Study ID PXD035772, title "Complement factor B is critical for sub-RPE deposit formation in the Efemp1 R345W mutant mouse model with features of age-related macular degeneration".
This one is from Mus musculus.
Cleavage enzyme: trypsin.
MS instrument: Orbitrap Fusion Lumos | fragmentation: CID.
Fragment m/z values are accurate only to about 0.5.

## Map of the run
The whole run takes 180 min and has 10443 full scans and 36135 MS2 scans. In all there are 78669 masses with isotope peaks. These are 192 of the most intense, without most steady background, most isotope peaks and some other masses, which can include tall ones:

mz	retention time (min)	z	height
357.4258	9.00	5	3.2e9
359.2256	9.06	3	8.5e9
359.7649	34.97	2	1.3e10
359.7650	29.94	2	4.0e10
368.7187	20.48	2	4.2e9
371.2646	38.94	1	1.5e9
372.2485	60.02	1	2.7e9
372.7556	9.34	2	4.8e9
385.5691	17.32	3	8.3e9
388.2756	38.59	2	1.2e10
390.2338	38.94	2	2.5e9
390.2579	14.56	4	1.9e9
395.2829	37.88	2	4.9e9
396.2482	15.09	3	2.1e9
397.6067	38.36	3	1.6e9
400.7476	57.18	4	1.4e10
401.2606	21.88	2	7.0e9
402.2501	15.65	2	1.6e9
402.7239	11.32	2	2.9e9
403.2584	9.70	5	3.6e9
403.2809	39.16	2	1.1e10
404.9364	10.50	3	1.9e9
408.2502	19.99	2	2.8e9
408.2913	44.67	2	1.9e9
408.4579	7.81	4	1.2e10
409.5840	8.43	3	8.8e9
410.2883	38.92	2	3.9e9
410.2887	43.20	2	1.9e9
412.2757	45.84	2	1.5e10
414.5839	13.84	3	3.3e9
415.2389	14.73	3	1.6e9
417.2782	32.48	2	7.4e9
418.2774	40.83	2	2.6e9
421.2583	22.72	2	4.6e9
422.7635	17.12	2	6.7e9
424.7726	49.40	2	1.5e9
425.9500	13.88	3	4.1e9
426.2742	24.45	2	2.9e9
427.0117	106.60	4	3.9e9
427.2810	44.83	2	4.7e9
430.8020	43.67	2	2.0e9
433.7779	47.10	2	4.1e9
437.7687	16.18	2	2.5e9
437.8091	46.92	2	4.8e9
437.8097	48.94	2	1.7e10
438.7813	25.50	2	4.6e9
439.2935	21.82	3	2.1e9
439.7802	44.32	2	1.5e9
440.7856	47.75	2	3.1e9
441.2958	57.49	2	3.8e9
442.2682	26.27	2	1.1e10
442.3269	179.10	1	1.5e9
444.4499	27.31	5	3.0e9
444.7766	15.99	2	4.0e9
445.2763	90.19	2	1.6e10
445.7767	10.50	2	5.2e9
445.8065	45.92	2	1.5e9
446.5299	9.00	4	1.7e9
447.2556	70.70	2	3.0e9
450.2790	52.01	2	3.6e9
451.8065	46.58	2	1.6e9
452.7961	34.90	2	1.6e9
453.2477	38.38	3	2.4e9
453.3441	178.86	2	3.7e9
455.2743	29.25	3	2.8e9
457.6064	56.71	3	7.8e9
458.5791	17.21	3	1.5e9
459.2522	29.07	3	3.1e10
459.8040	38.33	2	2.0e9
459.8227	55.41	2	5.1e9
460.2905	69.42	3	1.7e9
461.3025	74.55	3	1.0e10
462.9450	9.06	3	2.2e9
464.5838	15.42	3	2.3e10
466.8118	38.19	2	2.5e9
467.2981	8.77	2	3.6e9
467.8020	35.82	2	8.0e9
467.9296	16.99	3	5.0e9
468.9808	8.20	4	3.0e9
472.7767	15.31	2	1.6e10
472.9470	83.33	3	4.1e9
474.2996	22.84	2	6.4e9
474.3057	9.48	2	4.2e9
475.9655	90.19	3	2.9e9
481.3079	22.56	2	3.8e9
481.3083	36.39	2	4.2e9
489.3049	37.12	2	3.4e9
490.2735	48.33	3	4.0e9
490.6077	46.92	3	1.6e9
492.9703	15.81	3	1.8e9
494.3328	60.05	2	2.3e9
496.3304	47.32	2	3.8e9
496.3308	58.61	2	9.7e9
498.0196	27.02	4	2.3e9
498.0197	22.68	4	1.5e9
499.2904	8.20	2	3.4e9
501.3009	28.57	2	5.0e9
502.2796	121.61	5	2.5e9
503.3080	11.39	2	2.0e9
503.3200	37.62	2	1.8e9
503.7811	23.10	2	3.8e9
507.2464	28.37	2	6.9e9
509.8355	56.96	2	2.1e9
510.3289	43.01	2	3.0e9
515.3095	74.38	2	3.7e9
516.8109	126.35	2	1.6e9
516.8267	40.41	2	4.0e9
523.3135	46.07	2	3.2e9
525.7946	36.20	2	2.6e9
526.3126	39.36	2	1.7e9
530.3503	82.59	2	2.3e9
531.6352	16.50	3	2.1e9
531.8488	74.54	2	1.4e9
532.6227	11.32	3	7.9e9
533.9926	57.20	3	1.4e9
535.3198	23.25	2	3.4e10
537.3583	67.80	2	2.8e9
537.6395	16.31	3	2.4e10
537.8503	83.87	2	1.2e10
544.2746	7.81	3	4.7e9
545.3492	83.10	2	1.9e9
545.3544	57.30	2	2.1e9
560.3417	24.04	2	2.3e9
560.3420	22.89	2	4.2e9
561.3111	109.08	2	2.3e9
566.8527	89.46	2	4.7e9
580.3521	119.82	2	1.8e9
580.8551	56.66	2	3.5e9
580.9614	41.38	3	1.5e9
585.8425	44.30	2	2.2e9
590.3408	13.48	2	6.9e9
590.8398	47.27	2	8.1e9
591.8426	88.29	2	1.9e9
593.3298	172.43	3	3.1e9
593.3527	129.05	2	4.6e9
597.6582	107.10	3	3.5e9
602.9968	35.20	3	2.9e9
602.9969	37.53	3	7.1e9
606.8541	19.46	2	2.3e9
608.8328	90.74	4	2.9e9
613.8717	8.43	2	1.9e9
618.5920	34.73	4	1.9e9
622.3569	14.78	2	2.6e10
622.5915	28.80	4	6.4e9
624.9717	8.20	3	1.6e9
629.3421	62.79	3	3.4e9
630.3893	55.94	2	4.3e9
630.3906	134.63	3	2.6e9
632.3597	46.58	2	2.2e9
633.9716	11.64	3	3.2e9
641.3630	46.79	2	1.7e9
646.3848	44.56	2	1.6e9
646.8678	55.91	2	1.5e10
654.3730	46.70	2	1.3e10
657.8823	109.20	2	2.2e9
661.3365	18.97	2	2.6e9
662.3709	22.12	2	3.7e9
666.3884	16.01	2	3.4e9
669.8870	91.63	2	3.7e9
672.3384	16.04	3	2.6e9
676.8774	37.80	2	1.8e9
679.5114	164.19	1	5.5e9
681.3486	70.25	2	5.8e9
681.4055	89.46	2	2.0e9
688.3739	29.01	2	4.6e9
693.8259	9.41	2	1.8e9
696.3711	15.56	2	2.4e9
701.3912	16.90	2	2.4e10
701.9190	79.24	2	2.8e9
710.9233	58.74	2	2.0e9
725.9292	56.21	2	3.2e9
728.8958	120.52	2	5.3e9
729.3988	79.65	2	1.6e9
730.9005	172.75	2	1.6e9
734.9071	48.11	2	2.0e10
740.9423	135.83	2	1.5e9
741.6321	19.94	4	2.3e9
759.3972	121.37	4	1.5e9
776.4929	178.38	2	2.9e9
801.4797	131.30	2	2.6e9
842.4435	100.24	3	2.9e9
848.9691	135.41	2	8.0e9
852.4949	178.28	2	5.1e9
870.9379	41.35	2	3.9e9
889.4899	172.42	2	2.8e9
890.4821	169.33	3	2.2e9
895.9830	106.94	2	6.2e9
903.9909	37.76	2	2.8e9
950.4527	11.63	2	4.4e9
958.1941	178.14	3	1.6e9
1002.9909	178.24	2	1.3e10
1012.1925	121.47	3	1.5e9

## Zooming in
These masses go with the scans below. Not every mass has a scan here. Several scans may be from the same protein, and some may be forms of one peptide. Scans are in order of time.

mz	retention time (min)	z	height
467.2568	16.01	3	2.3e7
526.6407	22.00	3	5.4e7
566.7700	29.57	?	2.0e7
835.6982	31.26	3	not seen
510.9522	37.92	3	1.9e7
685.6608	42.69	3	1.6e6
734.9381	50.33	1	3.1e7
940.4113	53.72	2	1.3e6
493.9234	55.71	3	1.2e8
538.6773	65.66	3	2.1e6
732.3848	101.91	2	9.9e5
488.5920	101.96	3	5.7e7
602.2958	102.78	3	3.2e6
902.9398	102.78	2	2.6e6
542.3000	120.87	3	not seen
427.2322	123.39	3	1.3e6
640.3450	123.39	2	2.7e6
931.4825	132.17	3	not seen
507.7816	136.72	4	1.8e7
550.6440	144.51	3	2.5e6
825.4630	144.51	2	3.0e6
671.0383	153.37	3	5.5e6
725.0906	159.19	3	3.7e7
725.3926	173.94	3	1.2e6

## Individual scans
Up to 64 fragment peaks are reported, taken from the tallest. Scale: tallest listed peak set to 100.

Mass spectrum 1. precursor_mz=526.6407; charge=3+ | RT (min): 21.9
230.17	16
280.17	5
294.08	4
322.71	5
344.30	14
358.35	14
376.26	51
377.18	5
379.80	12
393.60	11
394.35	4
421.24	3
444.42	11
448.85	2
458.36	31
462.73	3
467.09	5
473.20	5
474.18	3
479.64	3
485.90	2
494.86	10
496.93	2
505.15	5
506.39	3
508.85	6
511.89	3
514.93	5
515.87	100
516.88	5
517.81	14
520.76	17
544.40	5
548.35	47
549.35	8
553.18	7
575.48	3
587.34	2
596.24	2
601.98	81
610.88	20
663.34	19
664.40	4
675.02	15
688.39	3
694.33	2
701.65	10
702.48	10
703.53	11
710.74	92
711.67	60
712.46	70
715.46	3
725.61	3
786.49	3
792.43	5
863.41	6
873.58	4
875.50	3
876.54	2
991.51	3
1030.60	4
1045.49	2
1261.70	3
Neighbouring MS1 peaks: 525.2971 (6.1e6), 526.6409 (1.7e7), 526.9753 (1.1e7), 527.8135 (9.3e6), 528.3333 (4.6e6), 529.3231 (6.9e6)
Candidate sequences: {"(+229.16)-K(+229.16)GAAEDGDK(+229.16)": "99%"}
Source protein: B-cell receptor-associated protein 31 (Bcap31, Q61335)
Peaks accounted for: 376.26 = y1+; 548.35 = y3+; 663.34 = y4+; 792.43 = y5+; 863.41 = y6+; 991.51 = y8+; 587.34 = b1+; 715.46 = b3+; 786.49 = b4+; 393.60 = b4++; 458.36 = b5++; 1030.60 = b6+; 515.87 = b6++; 544.40 = b7++; 601.98 = b8++; 473.20 = y2-H2O+; 358.35 = b3++ or y1-H2O+; 520.76 = precursor-H2O+++; 377.18 = y1+ isotope; 549.35 = y3+ isotope; 664.40 = y4+ isotope

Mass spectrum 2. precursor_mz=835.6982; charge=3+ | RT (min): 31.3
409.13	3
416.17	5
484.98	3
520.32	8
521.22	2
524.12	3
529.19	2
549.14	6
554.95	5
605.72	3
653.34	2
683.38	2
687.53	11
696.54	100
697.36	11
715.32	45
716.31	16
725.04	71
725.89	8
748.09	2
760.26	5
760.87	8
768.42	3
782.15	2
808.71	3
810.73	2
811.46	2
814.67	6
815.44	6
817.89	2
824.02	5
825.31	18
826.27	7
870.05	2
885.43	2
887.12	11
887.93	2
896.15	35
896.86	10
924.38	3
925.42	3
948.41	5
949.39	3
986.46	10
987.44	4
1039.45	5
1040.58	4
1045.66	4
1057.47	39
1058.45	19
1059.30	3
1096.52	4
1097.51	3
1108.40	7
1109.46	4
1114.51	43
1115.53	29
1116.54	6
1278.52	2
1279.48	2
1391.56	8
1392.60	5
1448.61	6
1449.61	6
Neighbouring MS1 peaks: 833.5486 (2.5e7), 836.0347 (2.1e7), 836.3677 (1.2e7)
Candidate sequences: {"(+229.16)-GEP(+15.99)GEP(+15.99)GTAGP(+15.99)P(+15.99)GPSVGDEDSM(+15.99)R": "70%"}
Source protein: Collagen alpha-2(IV) chain (Col4a2, P08122), if the peptide is right
Peaks accounted for: 409.13 = y3+; 524.12 = y4+; 653.34 = y5+; 825.31 = y7+; 924.38 = y8+; 1108.40 = y10+; 1278.52 = y12+; 1391.56 = y13+; 696.54 = y13++; 1448.61 = y14+; 725.04 = y14++; 760.26 = y15++; 810.73 = y16++; 896.15 = y18++; 1045.66 = y21++; 416.17 = b2+; 529.19 = b3+; 715.32 = b5+; 885.43 = b7+; 986.46 = b8+; 1057.47 = b9+; 1114.51 = b10+; 887.12 = y18-H2O++; 1039.45 = b9-H2O+; 1096.52 = b10-H2O+; 716.31 = b5+ isotope; 826.27 = y7+ isotope; 987.44 = b8+ isotope; 1040.58 = b9-H2O+ isotope; 1058.45 = b9+ isotope; 1097.51 = b10-H2O+ isotope; 1109.46 = y10+ isotope; 1115.53 = b10+ isotope; 1392.60 = y13+ isotope; 1449.61 = y14+ isotope

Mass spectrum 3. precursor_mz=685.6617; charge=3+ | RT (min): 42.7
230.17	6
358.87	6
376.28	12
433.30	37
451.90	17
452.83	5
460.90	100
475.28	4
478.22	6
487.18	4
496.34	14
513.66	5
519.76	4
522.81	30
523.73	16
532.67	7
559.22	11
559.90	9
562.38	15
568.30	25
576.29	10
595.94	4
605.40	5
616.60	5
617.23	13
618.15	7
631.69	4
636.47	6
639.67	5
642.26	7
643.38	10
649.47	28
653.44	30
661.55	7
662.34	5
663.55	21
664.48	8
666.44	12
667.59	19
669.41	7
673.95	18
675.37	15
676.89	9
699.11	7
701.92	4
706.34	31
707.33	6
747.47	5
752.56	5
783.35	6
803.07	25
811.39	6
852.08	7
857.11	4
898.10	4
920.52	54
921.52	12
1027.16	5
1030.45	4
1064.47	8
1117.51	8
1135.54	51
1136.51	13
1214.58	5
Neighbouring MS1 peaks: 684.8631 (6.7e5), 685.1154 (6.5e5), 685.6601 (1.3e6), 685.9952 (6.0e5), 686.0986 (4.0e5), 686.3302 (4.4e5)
Candidate sequences: {"(+229.16)-M(+15.99)NGGTPTC(+57.02)APC(+57.02)TEGK(+229.16)": "99%"}
Source protein: Tumor necrosis factor receptor superfamily member 6 (Fas, P25446)
Peaks accounted for: 376.28 = y1+; 433.30 = y2+; 562.38 = y3+; 663.55 = y4+; 920.52 = y6+; 460.90 = y6++; 496.34 = y7++; 576.29 = y8++; 675.37 = y10++; 605.40 = b4+; 706.34 = b5+; 1064.47 = b8+; 532.67 = b8++; 1135.54 = b9+; 568.30 = b9++; 617.23 = b10++; 747.47 = b12++; 666.44 = y10-H2O++; 1117.51 = b9-H2O+; 559.22 = b9-H2O++; 1214.58 = b10-H2O+; 803.07 = b13-H2O++; 664.48 = y4+ isotope; 707.33 = b5+ isotope; 921.52 = y6+ isotope; 1136.51 = b9+ isotope

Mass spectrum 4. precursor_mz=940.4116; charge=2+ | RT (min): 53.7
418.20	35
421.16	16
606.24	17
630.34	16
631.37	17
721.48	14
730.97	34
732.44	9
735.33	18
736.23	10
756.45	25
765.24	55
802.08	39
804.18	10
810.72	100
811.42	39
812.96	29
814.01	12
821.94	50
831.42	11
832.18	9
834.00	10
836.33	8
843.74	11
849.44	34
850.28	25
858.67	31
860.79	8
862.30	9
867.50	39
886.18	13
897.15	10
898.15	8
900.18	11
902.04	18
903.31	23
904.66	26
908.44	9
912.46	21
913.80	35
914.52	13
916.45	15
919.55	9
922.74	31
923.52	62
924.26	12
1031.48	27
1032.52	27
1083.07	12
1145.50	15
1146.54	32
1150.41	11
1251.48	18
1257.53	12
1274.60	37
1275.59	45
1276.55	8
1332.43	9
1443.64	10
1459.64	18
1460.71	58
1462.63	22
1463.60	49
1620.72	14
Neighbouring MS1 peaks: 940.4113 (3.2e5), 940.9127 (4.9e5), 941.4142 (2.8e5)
Candidate sequences: {"(+229.16)-STPDTGNENEGQC(+57.02)LE": "99%"}
Source protein: Tumor necrosis factor receptor superfamily member 6 (Fas, P25446)
Peaks accounted for: 421.16 = y3+; 606.24 = y5+; 735.33 = y6+; 849.44 = y7+; 1462.63 = y13+; 418.20 = b2+; 630.34 = b4+; 1031.48 = b8+; 1145.50 = b9+; 1274.60 = b10+; 1459.64 = b12+; 831.42 = y7-H2O+; 1257.53 = b10-NH3+; 736.23 = y6+ isotope

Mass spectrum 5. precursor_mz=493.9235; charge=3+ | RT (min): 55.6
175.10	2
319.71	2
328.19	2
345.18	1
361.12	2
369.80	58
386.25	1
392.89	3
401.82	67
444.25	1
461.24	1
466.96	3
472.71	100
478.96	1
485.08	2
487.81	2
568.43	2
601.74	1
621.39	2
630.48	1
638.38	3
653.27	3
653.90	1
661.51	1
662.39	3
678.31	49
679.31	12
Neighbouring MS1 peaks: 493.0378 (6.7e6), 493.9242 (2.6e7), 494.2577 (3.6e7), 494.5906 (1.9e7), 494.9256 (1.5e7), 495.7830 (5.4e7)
Candidate sequences: {"(+229.16)-DFADM(+15.99)PNLRR": "98%"}
Source protein: Mimecan (Ogn, Q62000)
Peaks accounted for: 175.10 = y1+; 328.19 = y5++; 401.82 = y6++; 678.31 = b4+; 653.27 = b9++; 638.38 = y5-NH3+; 392.89 = y6-H2O++; 679.31 = b4+ isotope

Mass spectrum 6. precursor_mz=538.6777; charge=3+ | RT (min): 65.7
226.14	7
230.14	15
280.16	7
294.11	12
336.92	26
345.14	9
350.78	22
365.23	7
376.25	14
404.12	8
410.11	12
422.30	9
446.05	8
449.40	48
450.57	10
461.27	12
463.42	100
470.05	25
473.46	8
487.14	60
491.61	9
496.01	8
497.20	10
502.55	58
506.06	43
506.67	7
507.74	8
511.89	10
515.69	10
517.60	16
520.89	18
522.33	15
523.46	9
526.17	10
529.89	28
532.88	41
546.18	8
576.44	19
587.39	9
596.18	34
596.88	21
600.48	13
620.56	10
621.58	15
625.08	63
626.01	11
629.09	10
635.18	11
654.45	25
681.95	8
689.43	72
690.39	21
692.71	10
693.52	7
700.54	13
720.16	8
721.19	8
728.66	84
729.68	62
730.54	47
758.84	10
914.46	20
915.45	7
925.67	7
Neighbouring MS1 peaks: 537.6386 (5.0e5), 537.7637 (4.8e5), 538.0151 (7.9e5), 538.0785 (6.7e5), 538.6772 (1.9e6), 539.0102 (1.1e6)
Candidate sequences: {"(+229.16)-K(+229.16)LPQPESK(+229.16)": "98%"}
Source protein: Cell surface glycoprotein MUC18 (Mcam, Q8R2Y2)
Peaks accounted for: 376.25 = y1+; 689.43 = y4+; 345.14 = y4++; 914.46 = y6+; 587.39 = b1+; 700.54 = b2+; 350.78 = b2++; 925.67 = b4+; 511.89 = b5++; 576.44 = b6++; 463.42 = y2+ or b4++; 532.88 = precursor-H2O+++; 690.39 = y4+ isotope; 915.45 = y6+ isotope

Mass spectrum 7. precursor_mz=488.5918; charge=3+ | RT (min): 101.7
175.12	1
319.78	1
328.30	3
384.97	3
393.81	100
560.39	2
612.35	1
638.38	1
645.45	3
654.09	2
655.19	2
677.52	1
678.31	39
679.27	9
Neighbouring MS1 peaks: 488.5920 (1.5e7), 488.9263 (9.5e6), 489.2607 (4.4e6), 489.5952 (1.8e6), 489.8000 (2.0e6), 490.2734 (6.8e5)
Against scan 5, the neutral mass is about 16.00 Da lighter. The peaks in common include that scan's b4+ and y5++. Moved by the same mass, divided by the ion's charge: that scan's b9++ to 645.45, y6++ to 393.81.
Candidate sequences: {"(+229.16)-DFADMPNLRR": "90%"}
Source protein: Mimecan (Ogn, Q62000)
Peaks accounted for: 655.19 = y5+; 328.30 = y5++; 393.81 = y6++; 678.31 = b4+; 645.45 = b9++; 679.27 = b4+ isotope

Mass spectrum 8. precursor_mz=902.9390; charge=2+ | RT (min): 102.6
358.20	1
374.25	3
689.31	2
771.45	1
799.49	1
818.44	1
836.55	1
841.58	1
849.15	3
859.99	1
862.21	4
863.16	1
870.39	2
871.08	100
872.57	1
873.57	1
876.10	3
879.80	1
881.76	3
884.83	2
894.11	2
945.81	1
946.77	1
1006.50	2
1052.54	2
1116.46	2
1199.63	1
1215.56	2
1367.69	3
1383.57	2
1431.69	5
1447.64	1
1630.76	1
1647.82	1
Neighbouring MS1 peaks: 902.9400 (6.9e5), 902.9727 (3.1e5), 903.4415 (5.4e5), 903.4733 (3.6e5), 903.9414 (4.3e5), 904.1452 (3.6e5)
Candidate sequences: {"(+229.16)-QTM(+15.99)FYAEVTDAQR": "99%"}
Source protein: Uridine diphosphate glucose pyrophosphatase NUDT14 (Nudt14, Q9D142)
Peaks accounted for: 374.25 = y3+; 1116.46 = b7+; 1431.69 = b10+; 1630.76 = b12+; 894.11 = precursor-H2O++

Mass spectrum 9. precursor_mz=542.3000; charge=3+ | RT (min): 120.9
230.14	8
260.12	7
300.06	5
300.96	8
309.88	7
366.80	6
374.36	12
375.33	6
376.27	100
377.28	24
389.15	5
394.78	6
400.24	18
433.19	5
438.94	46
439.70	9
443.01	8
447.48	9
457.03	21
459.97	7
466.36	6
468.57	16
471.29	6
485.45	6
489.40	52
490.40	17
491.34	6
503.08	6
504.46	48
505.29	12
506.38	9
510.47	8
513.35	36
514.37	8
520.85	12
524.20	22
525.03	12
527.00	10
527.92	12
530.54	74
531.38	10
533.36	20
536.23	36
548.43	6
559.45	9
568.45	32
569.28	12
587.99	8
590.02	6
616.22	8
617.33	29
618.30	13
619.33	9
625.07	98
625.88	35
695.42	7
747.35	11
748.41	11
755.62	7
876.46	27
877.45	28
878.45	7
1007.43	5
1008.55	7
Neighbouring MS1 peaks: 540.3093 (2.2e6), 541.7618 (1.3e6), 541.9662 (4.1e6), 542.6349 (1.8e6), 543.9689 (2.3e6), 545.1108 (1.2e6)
Candidate sequences: {"(+229.16)-M(+15.99)ELQEMQLK(+229.16) as its M+1 isotope": "90%", "(+229.16)-QYIDEELEK(+229.16)": "5%"}
Source protein: Tropomyosin beta chain (Tpm2, P58774)
Peaks accounted for (best match): 376.27 = y1+; 489.40 = y2+; 617.33 = y3+; 877.45 = y5+; 747.35 = b4+; 374.36 = b4++; 876.46 = b5+; 438.94 = b5++; 1007.43 = b6+; 504.46 = b6++; 568.45 = b7++; 625.07 = b8++; 471.29 = y2-H2O+; 559.45 = b7-H2O++; 536.23 = precursor-H2O+++; 490.40 = y2+ isotope; 618.30 = y3+ isotope; 878.45 = y5+ isotope

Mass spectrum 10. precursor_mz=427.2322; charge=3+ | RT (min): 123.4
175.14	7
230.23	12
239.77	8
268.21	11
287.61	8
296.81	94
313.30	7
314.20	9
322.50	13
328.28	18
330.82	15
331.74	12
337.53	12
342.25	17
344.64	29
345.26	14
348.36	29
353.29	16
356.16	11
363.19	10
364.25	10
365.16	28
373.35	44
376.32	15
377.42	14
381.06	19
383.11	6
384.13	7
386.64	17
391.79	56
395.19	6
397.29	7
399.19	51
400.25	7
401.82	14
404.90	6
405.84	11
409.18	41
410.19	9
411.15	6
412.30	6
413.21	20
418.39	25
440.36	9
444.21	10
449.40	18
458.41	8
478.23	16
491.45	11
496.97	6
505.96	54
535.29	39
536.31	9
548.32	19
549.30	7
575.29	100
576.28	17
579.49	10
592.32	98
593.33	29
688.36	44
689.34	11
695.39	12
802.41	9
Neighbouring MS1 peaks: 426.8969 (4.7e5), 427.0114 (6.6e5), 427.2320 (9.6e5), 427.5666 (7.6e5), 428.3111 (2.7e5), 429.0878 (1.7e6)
Candidate sequences: {"(+229.16)-TEDIGGLW(+3.99)R": "90%"}
Source protein: Dimethylaniline monooxygenase [N-oxide-forming] 2 (Fmo2, Q8K2I3)
Peaks accounted for: 175.14 = y1+; 365.16 = y2+; 478.23 = y3+; 239.77 = y3++; 535.29 = y4+; 268.21 = y4++; 592.32 = y5+; 296.81 = y5++; 353.29 = y6++; 575.29 = b3+; 688.36 = b4+; 373.35 = b5++; 802.41 = b6+; 458.41 = b7++; 449.40 = b7-H2O++; 401.82 = b6++ or y7-H2O++; 536.31 = y4+ isotope; 576.28 = b3+ isotope; 593.33 = y5+ isotope; 689.34 = b4+ isotope

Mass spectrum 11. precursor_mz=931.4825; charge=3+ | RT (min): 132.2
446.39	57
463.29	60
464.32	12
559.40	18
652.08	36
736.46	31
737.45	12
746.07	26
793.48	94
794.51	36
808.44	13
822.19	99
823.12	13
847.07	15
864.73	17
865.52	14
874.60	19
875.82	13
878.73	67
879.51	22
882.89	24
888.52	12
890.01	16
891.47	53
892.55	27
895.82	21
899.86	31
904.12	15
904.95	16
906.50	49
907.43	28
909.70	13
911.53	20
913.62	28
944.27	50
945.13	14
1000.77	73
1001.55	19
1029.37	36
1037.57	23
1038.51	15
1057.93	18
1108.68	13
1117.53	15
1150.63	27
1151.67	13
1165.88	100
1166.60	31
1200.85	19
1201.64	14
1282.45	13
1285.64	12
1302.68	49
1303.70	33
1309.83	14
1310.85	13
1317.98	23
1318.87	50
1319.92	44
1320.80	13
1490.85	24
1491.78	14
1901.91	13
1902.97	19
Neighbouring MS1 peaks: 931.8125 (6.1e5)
Candidate sequences: {"(+229.16)-YLNRDPEGQPGGELMLGGTDSK(+229.16)": "99%"}
Source protein: Cathepsin D (Ctsd, P18242)
Peaks accounted for: 463.29 = y2+; 736.46 = y5+; 793.48 = y6+; 906.50 = y7+; 1037.57 = y8+; 1150.63 = y9+; 1490.85 = y13+; 746.07 = y13++; 1901.91 = y17+; 1200.85 = y21++; 891.47 = b5+; 446.39 = b5++; 1117.53 = b7+; 559.40 = b7++; 1302.68 = b9+; 652.08 = b9++; 822.19 = b13++; 878.73 = b14++; 944.27 = b15++; 1000.77 = b16++; 1029.37 = b17++; 1057.93 = b18++; 1165.88 = b20++; 888.52 = y7-H2O+; 1285.64 = b9-NH3+; 464.32 = y2+ isotope; 737.45 = y5+ isotope; 794.51 = y6+ isotope; 892.55 = b5+ isotope; 907.43 = y7+ isotope; 1038.51 = y8+ isotope; 1151.67 = y9+ isotope; 1303.70 = b9+ isotope; 1491.78 = y13+ isotope; 1902.97 = y17+ isotope

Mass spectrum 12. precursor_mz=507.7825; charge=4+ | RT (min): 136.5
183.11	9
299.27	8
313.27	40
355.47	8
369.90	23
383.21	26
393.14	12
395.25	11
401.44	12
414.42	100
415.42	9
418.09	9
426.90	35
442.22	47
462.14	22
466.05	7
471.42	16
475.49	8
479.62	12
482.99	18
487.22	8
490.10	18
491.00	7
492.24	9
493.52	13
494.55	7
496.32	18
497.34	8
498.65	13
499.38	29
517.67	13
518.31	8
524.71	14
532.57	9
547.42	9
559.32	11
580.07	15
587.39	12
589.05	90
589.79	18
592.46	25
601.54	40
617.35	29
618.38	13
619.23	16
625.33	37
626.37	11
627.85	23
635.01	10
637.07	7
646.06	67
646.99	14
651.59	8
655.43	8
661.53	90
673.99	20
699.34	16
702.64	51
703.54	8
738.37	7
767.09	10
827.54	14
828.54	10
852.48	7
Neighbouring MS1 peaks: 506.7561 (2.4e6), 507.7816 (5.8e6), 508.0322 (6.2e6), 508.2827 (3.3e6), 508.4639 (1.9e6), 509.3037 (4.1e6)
Candidate sequences: {"(+229.16)-H(+15.99)LEINPDHPIVETLR": "90%"}
Source protein: Heat shock protein HSP 90-beta (Hsp90ab1, P11499)
Peaks accounted for: 518.31 = y4+; 617.35 = y5+; 827.54 = y7+; 414.42 = y7++; 482.99 = y8++; 589.05 = y10++; 393.14 = y10+++; 646.06 = y11++; 702.64 = y12++; 767.09 = y13++; 383.21 = b1+; 496.32 = b2+; 625.33 = b3+; 313.27 = b3++; 738.37 = b4+; 369.90 = b4++; 852.48 = b5+; 426.90 = b5++; 475.49 = b6++; 601.54 = b8++; 637.07 = y11-H2O++; 592.46 = b8-H2O++; 497.34 = b2+ isotope; 618.38 = y5+ isotope; 626.37 = b3+ isotope

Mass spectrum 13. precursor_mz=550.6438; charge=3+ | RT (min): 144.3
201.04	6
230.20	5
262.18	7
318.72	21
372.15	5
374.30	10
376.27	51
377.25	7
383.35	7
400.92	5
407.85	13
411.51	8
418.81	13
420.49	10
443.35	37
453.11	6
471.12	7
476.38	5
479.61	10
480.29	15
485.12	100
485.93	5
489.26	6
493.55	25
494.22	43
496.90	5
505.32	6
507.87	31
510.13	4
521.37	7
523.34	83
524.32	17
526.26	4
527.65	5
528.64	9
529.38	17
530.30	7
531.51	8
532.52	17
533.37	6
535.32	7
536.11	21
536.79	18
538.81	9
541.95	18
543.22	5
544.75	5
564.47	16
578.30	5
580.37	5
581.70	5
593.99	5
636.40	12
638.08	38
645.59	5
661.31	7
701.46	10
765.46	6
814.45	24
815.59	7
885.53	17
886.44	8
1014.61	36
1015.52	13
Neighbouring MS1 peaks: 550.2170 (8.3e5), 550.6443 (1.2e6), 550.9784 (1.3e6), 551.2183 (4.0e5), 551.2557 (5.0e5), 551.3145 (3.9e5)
Candidate sequences: {"(+229.16)-LENDIAEIM(+15.99)K(+229.16)": "99%"}
Source protein: CAP-Gly domain-containing linker protein 1 (Clip1, Q922J3)
Peaks accounted for: 376.27 = y1+; 523.34 = y2+; 262.18 = y2++; 636.40 = y3+; 318.72 = y3++; 765.46 = y4+; 383.35 = y4++; 418.81 = y5++; 701.46 = b4+; 814.45 = b5+; 407.85 = b5++; 885.53 = b6+; 443.35 = b6++; 1014.61 = b7+; 507.87 = b7++; 564.47 = b8++; 638.08 = b9++; 505.32 = y2-H2O+; 377.25 = y1+ isotope; 524.32 = y2+ isotope; 815.59 = b5+ isotope; 886.44 = b6+ isotope; 1015.52 = b7+ isotope

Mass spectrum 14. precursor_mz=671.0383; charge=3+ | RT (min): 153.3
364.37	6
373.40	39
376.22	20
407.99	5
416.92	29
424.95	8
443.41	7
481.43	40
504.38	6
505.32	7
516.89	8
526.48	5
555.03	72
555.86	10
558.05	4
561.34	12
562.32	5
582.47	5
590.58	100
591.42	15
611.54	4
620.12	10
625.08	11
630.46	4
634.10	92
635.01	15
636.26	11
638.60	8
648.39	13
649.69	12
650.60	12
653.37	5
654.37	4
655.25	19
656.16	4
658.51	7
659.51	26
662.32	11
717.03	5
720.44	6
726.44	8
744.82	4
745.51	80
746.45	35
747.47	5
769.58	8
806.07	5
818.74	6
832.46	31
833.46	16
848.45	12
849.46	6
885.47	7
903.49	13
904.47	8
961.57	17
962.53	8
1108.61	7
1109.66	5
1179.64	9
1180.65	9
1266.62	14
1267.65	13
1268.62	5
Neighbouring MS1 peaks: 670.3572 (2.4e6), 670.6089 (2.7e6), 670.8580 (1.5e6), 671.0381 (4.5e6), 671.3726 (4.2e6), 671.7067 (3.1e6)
Candidate sequences: {"(+229.16)-QASGFQLFASPSGQK(+229.16)": "99%"}
Source protein: Lactotransferrin (Ltf, P08071)
Peaks accounted for: 376.22 = y1+; 504.38 = y2+; 561.34 = y3+; 648.39 = y4+; 745.51 = y5+; 373.40 = y5++; 832.46 = y6+; 416.92 = y6++; 903.49 = y7+; 582.47 = y9++; 720.44 = b5+; 848.45 = b6+; 424.95 = b6++; 961.57 = b7+; 481.43 = b7++; 1108.61 = b8+; 555.03 = b8++; 1179.64 = b9+; 590.58 = b9++; 1266.62 = b10+; 634.10 = b10++; 630.46 = y4-H2O+; 885.47 = y7-H2O+; 443.41 = y7-H2O++; 516.89 = y8-H2O++; 717.03 = b12-H2O++; 562.32 = y3+ isotope; 746.45 = y5+ isotope; 833.46 = y6+ isotope; 849.46 = b6+ isotope; 904.47 = y7+ isotope; 962.53 = b7+ isotope; 1109.66 = b8+ isotope; 1267.65 = b10+ isotope

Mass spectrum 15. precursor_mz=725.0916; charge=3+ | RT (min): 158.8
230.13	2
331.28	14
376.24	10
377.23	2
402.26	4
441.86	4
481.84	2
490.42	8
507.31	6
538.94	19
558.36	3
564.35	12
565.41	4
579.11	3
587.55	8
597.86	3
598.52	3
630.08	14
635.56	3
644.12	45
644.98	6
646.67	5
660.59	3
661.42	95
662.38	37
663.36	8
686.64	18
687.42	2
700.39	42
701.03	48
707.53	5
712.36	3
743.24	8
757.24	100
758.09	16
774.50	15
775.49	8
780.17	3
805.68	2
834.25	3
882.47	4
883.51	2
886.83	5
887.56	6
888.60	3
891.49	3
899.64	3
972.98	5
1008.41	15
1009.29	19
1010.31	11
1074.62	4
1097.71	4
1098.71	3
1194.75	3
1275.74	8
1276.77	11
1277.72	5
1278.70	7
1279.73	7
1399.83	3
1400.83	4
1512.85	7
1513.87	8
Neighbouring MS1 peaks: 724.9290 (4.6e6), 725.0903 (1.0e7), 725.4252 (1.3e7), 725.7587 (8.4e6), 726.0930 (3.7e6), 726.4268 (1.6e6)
Candidate sequences: {"(+229.16)-GDRGPP(+15.99)GPPPLILPGMK(+229.16)": "70%"}
Source protein: Collagen alpha-2(IV) chain (Col4a2, P08122), if the peptide is right
Peaks accounted for: 376.24 = y1+; 507.31 = y2+; 564.35 = y3+; 661.42 = y4+; 331.28 = y4++; 774.50 = y5+; 887.56 = y6+; 1097.71 = y8+; 1194.75 = y9+; 597.86 = y9++; 646.67 = y10++; 780.17 = y13++; 886.83 = y15++; 630.08 = y16+++; 402.26 = b2+; 558.36 = b3+; 712.36 = b5+; 882.47 = b7+; 441.86 = b7++; 490.42 = b8++; 538.94 = b9++; 587.55 = b10++; 644.12 = b11++; 1399.83 = b12+; 700.39 = b12++; 1512.85 = b13+; 757.24 = b13++; 805.68 = b14++; 834.25 = b15++; 899.64 = b16++; 377.23 = y1+ isotope; 565.41 = y3+ isotope; 662.38 = y4+ isotope; 775.49 = y5+ isotope; 883.51 = b7+ isotope; 888.60 = y6+ isotope; 1098.71 = y8+ isotope; 1513.87 = b13+ isotope

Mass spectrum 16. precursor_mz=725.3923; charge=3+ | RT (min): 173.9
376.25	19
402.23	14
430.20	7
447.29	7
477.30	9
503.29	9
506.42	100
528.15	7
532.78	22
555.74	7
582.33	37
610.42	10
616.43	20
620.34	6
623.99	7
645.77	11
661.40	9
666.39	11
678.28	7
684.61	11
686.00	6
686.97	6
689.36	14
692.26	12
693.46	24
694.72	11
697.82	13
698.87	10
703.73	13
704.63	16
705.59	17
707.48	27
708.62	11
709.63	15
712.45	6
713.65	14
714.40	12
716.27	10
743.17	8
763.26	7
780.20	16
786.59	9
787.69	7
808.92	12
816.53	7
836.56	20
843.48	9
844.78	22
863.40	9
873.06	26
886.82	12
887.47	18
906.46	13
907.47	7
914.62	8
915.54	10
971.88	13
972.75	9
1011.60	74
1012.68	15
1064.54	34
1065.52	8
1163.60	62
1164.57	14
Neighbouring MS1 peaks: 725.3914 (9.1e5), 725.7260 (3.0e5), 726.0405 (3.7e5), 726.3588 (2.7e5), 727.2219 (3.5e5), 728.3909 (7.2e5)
Candidate sequences: {"(+229.16)-QLYGDEEVPAGGIITGIGR": "99%"}
Source protein: Methylcrotonoyl-CoA carboxylase beta chain, mitochondrial (Mccc2, Q3ULD5)
Peaks accounted for: 402.23 = y4+; 503.29 = y5+; 616.43 = y6+; 786.59 = y8+; 843.48 = y9+; 914.62 = y10+; 1011.60 = y11+; 506.42 = y11++; 555.74 = y12++; 620.34 = y13++; 1064.54 = b7+; 1163.60 = b8+; 582.33 = b8++; 666.39 = b10++; 780.20 = b13++; 836.56 = b14++; 915.54 = b16++; 712.45 = y7-NH3+; 686.00 = b11-H2O++; 906.46 = b16-H2O++; 1012.68 = y11+ isotope; 1065.52 = b7+ isotope; 1164.57 = b8+ isotope

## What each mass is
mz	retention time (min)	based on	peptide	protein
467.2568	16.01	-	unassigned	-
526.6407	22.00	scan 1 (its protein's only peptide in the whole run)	(+229.16)-K(+229.16)GAAEDGDK(+229.16)	Bcap31 (rests on one peptide)
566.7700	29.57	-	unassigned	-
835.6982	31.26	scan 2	(+229.16)-GEP(+15.99)GEP(+15.99)GTAGP(+15.99)P(+15.99)GPSVGDEDSM(+15.99)R (uncertain)	Col4a2, if the peptide is right
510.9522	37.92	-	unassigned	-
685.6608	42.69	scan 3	(+229.16)-M(+15.99)NGGTPTC(+57.02)APC(+57.02)TEGK(+229.16)	Fas
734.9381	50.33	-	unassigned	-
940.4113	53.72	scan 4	(+229.16)-STPDTGNENEGQC(+57.02)LE	Fas
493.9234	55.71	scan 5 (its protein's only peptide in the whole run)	(+229.16)-DFADM(+15.99)PNLRR	Ogn (rests on one peptide)
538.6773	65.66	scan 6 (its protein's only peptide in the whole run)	(+229.16)-K(+229.16)LPQPESK(+229.16)	Mcam (rests on one peptide)
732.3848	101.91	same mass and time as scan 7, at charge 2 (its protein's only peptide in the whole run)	(+229.16)-DFADMPNLRR	Ogn (rests on one peptide)
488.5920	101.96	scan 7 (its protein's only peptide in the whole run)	(+229.16)-DFADMPNLRR	Ogn (rests on one peptide)
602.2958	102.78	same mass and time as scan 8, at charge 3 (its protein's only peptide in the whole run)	(+229.16)-QTM(+15.99)FYAEVTDAQR	Nudt14 (rests on one peptide)
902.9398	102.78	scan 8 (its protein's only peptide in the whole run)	(+229.16)-QTM(+15.99)FYAEVTDAQR	Nudt14 (rests on one peptide)
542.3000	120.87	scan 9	(+229.16)-M(+15.99)ELQEMQLK(+229.16) as its M+1 isotope	Tpm2
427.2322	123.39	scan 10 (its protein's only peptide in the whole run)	(+229.16)-TEDIGGLW(+3.99)R	Fmo2 (rests on one peptide)
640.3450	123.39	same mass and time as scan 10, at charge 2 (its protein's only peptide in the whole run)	(+229.16)-TEDIGGLW(+3.99)R	Fmo2 (rests on one peptide)
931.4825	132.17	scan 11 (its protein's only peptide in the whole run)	(+229.16)-YLNRDPEGQPGGELMLGGTDSK(+229.16)	Ctsd (rests on one peptide)
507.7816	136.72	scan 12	(+229.16)-H(+15.99)LEINPDHPIVETLR	Hsp90ab1
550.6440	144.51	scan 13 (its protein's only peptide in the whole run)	(+229.16)-LENDIAEIM(+15.99)K(+229.16)	Clip1 (rests on one peptide)
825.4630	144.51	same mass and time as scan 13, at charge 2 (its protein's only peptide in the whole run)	(+229.16)-LENDIAEIM(+15.99)K(+229.16)	Clip1 (rests on one peptide)
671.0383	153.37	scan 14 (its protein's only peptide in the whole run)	(+229.16)-QASGFQLFASPSGQK(+229.16)	Ltf (rests on one peptide)
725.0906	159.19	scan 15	(+229.16)-GDRGPP(+15.99)GPPPLILPGMK(+229.16) (uncertain)	Col4a2, if the peptide is right
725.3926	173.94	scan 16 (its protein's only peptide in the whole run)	(+229.16)-QLYGDEEVPAGGIITGIGR	Mccc2 (rests on one peptide)

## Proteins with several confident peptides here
- Scans 3 and 4: 2 peptides of Tumor necrosis factor receptor superfamily member 6 (Fas, P25446). These scans cover residues 71-85 and 313-327 of its 327 residues.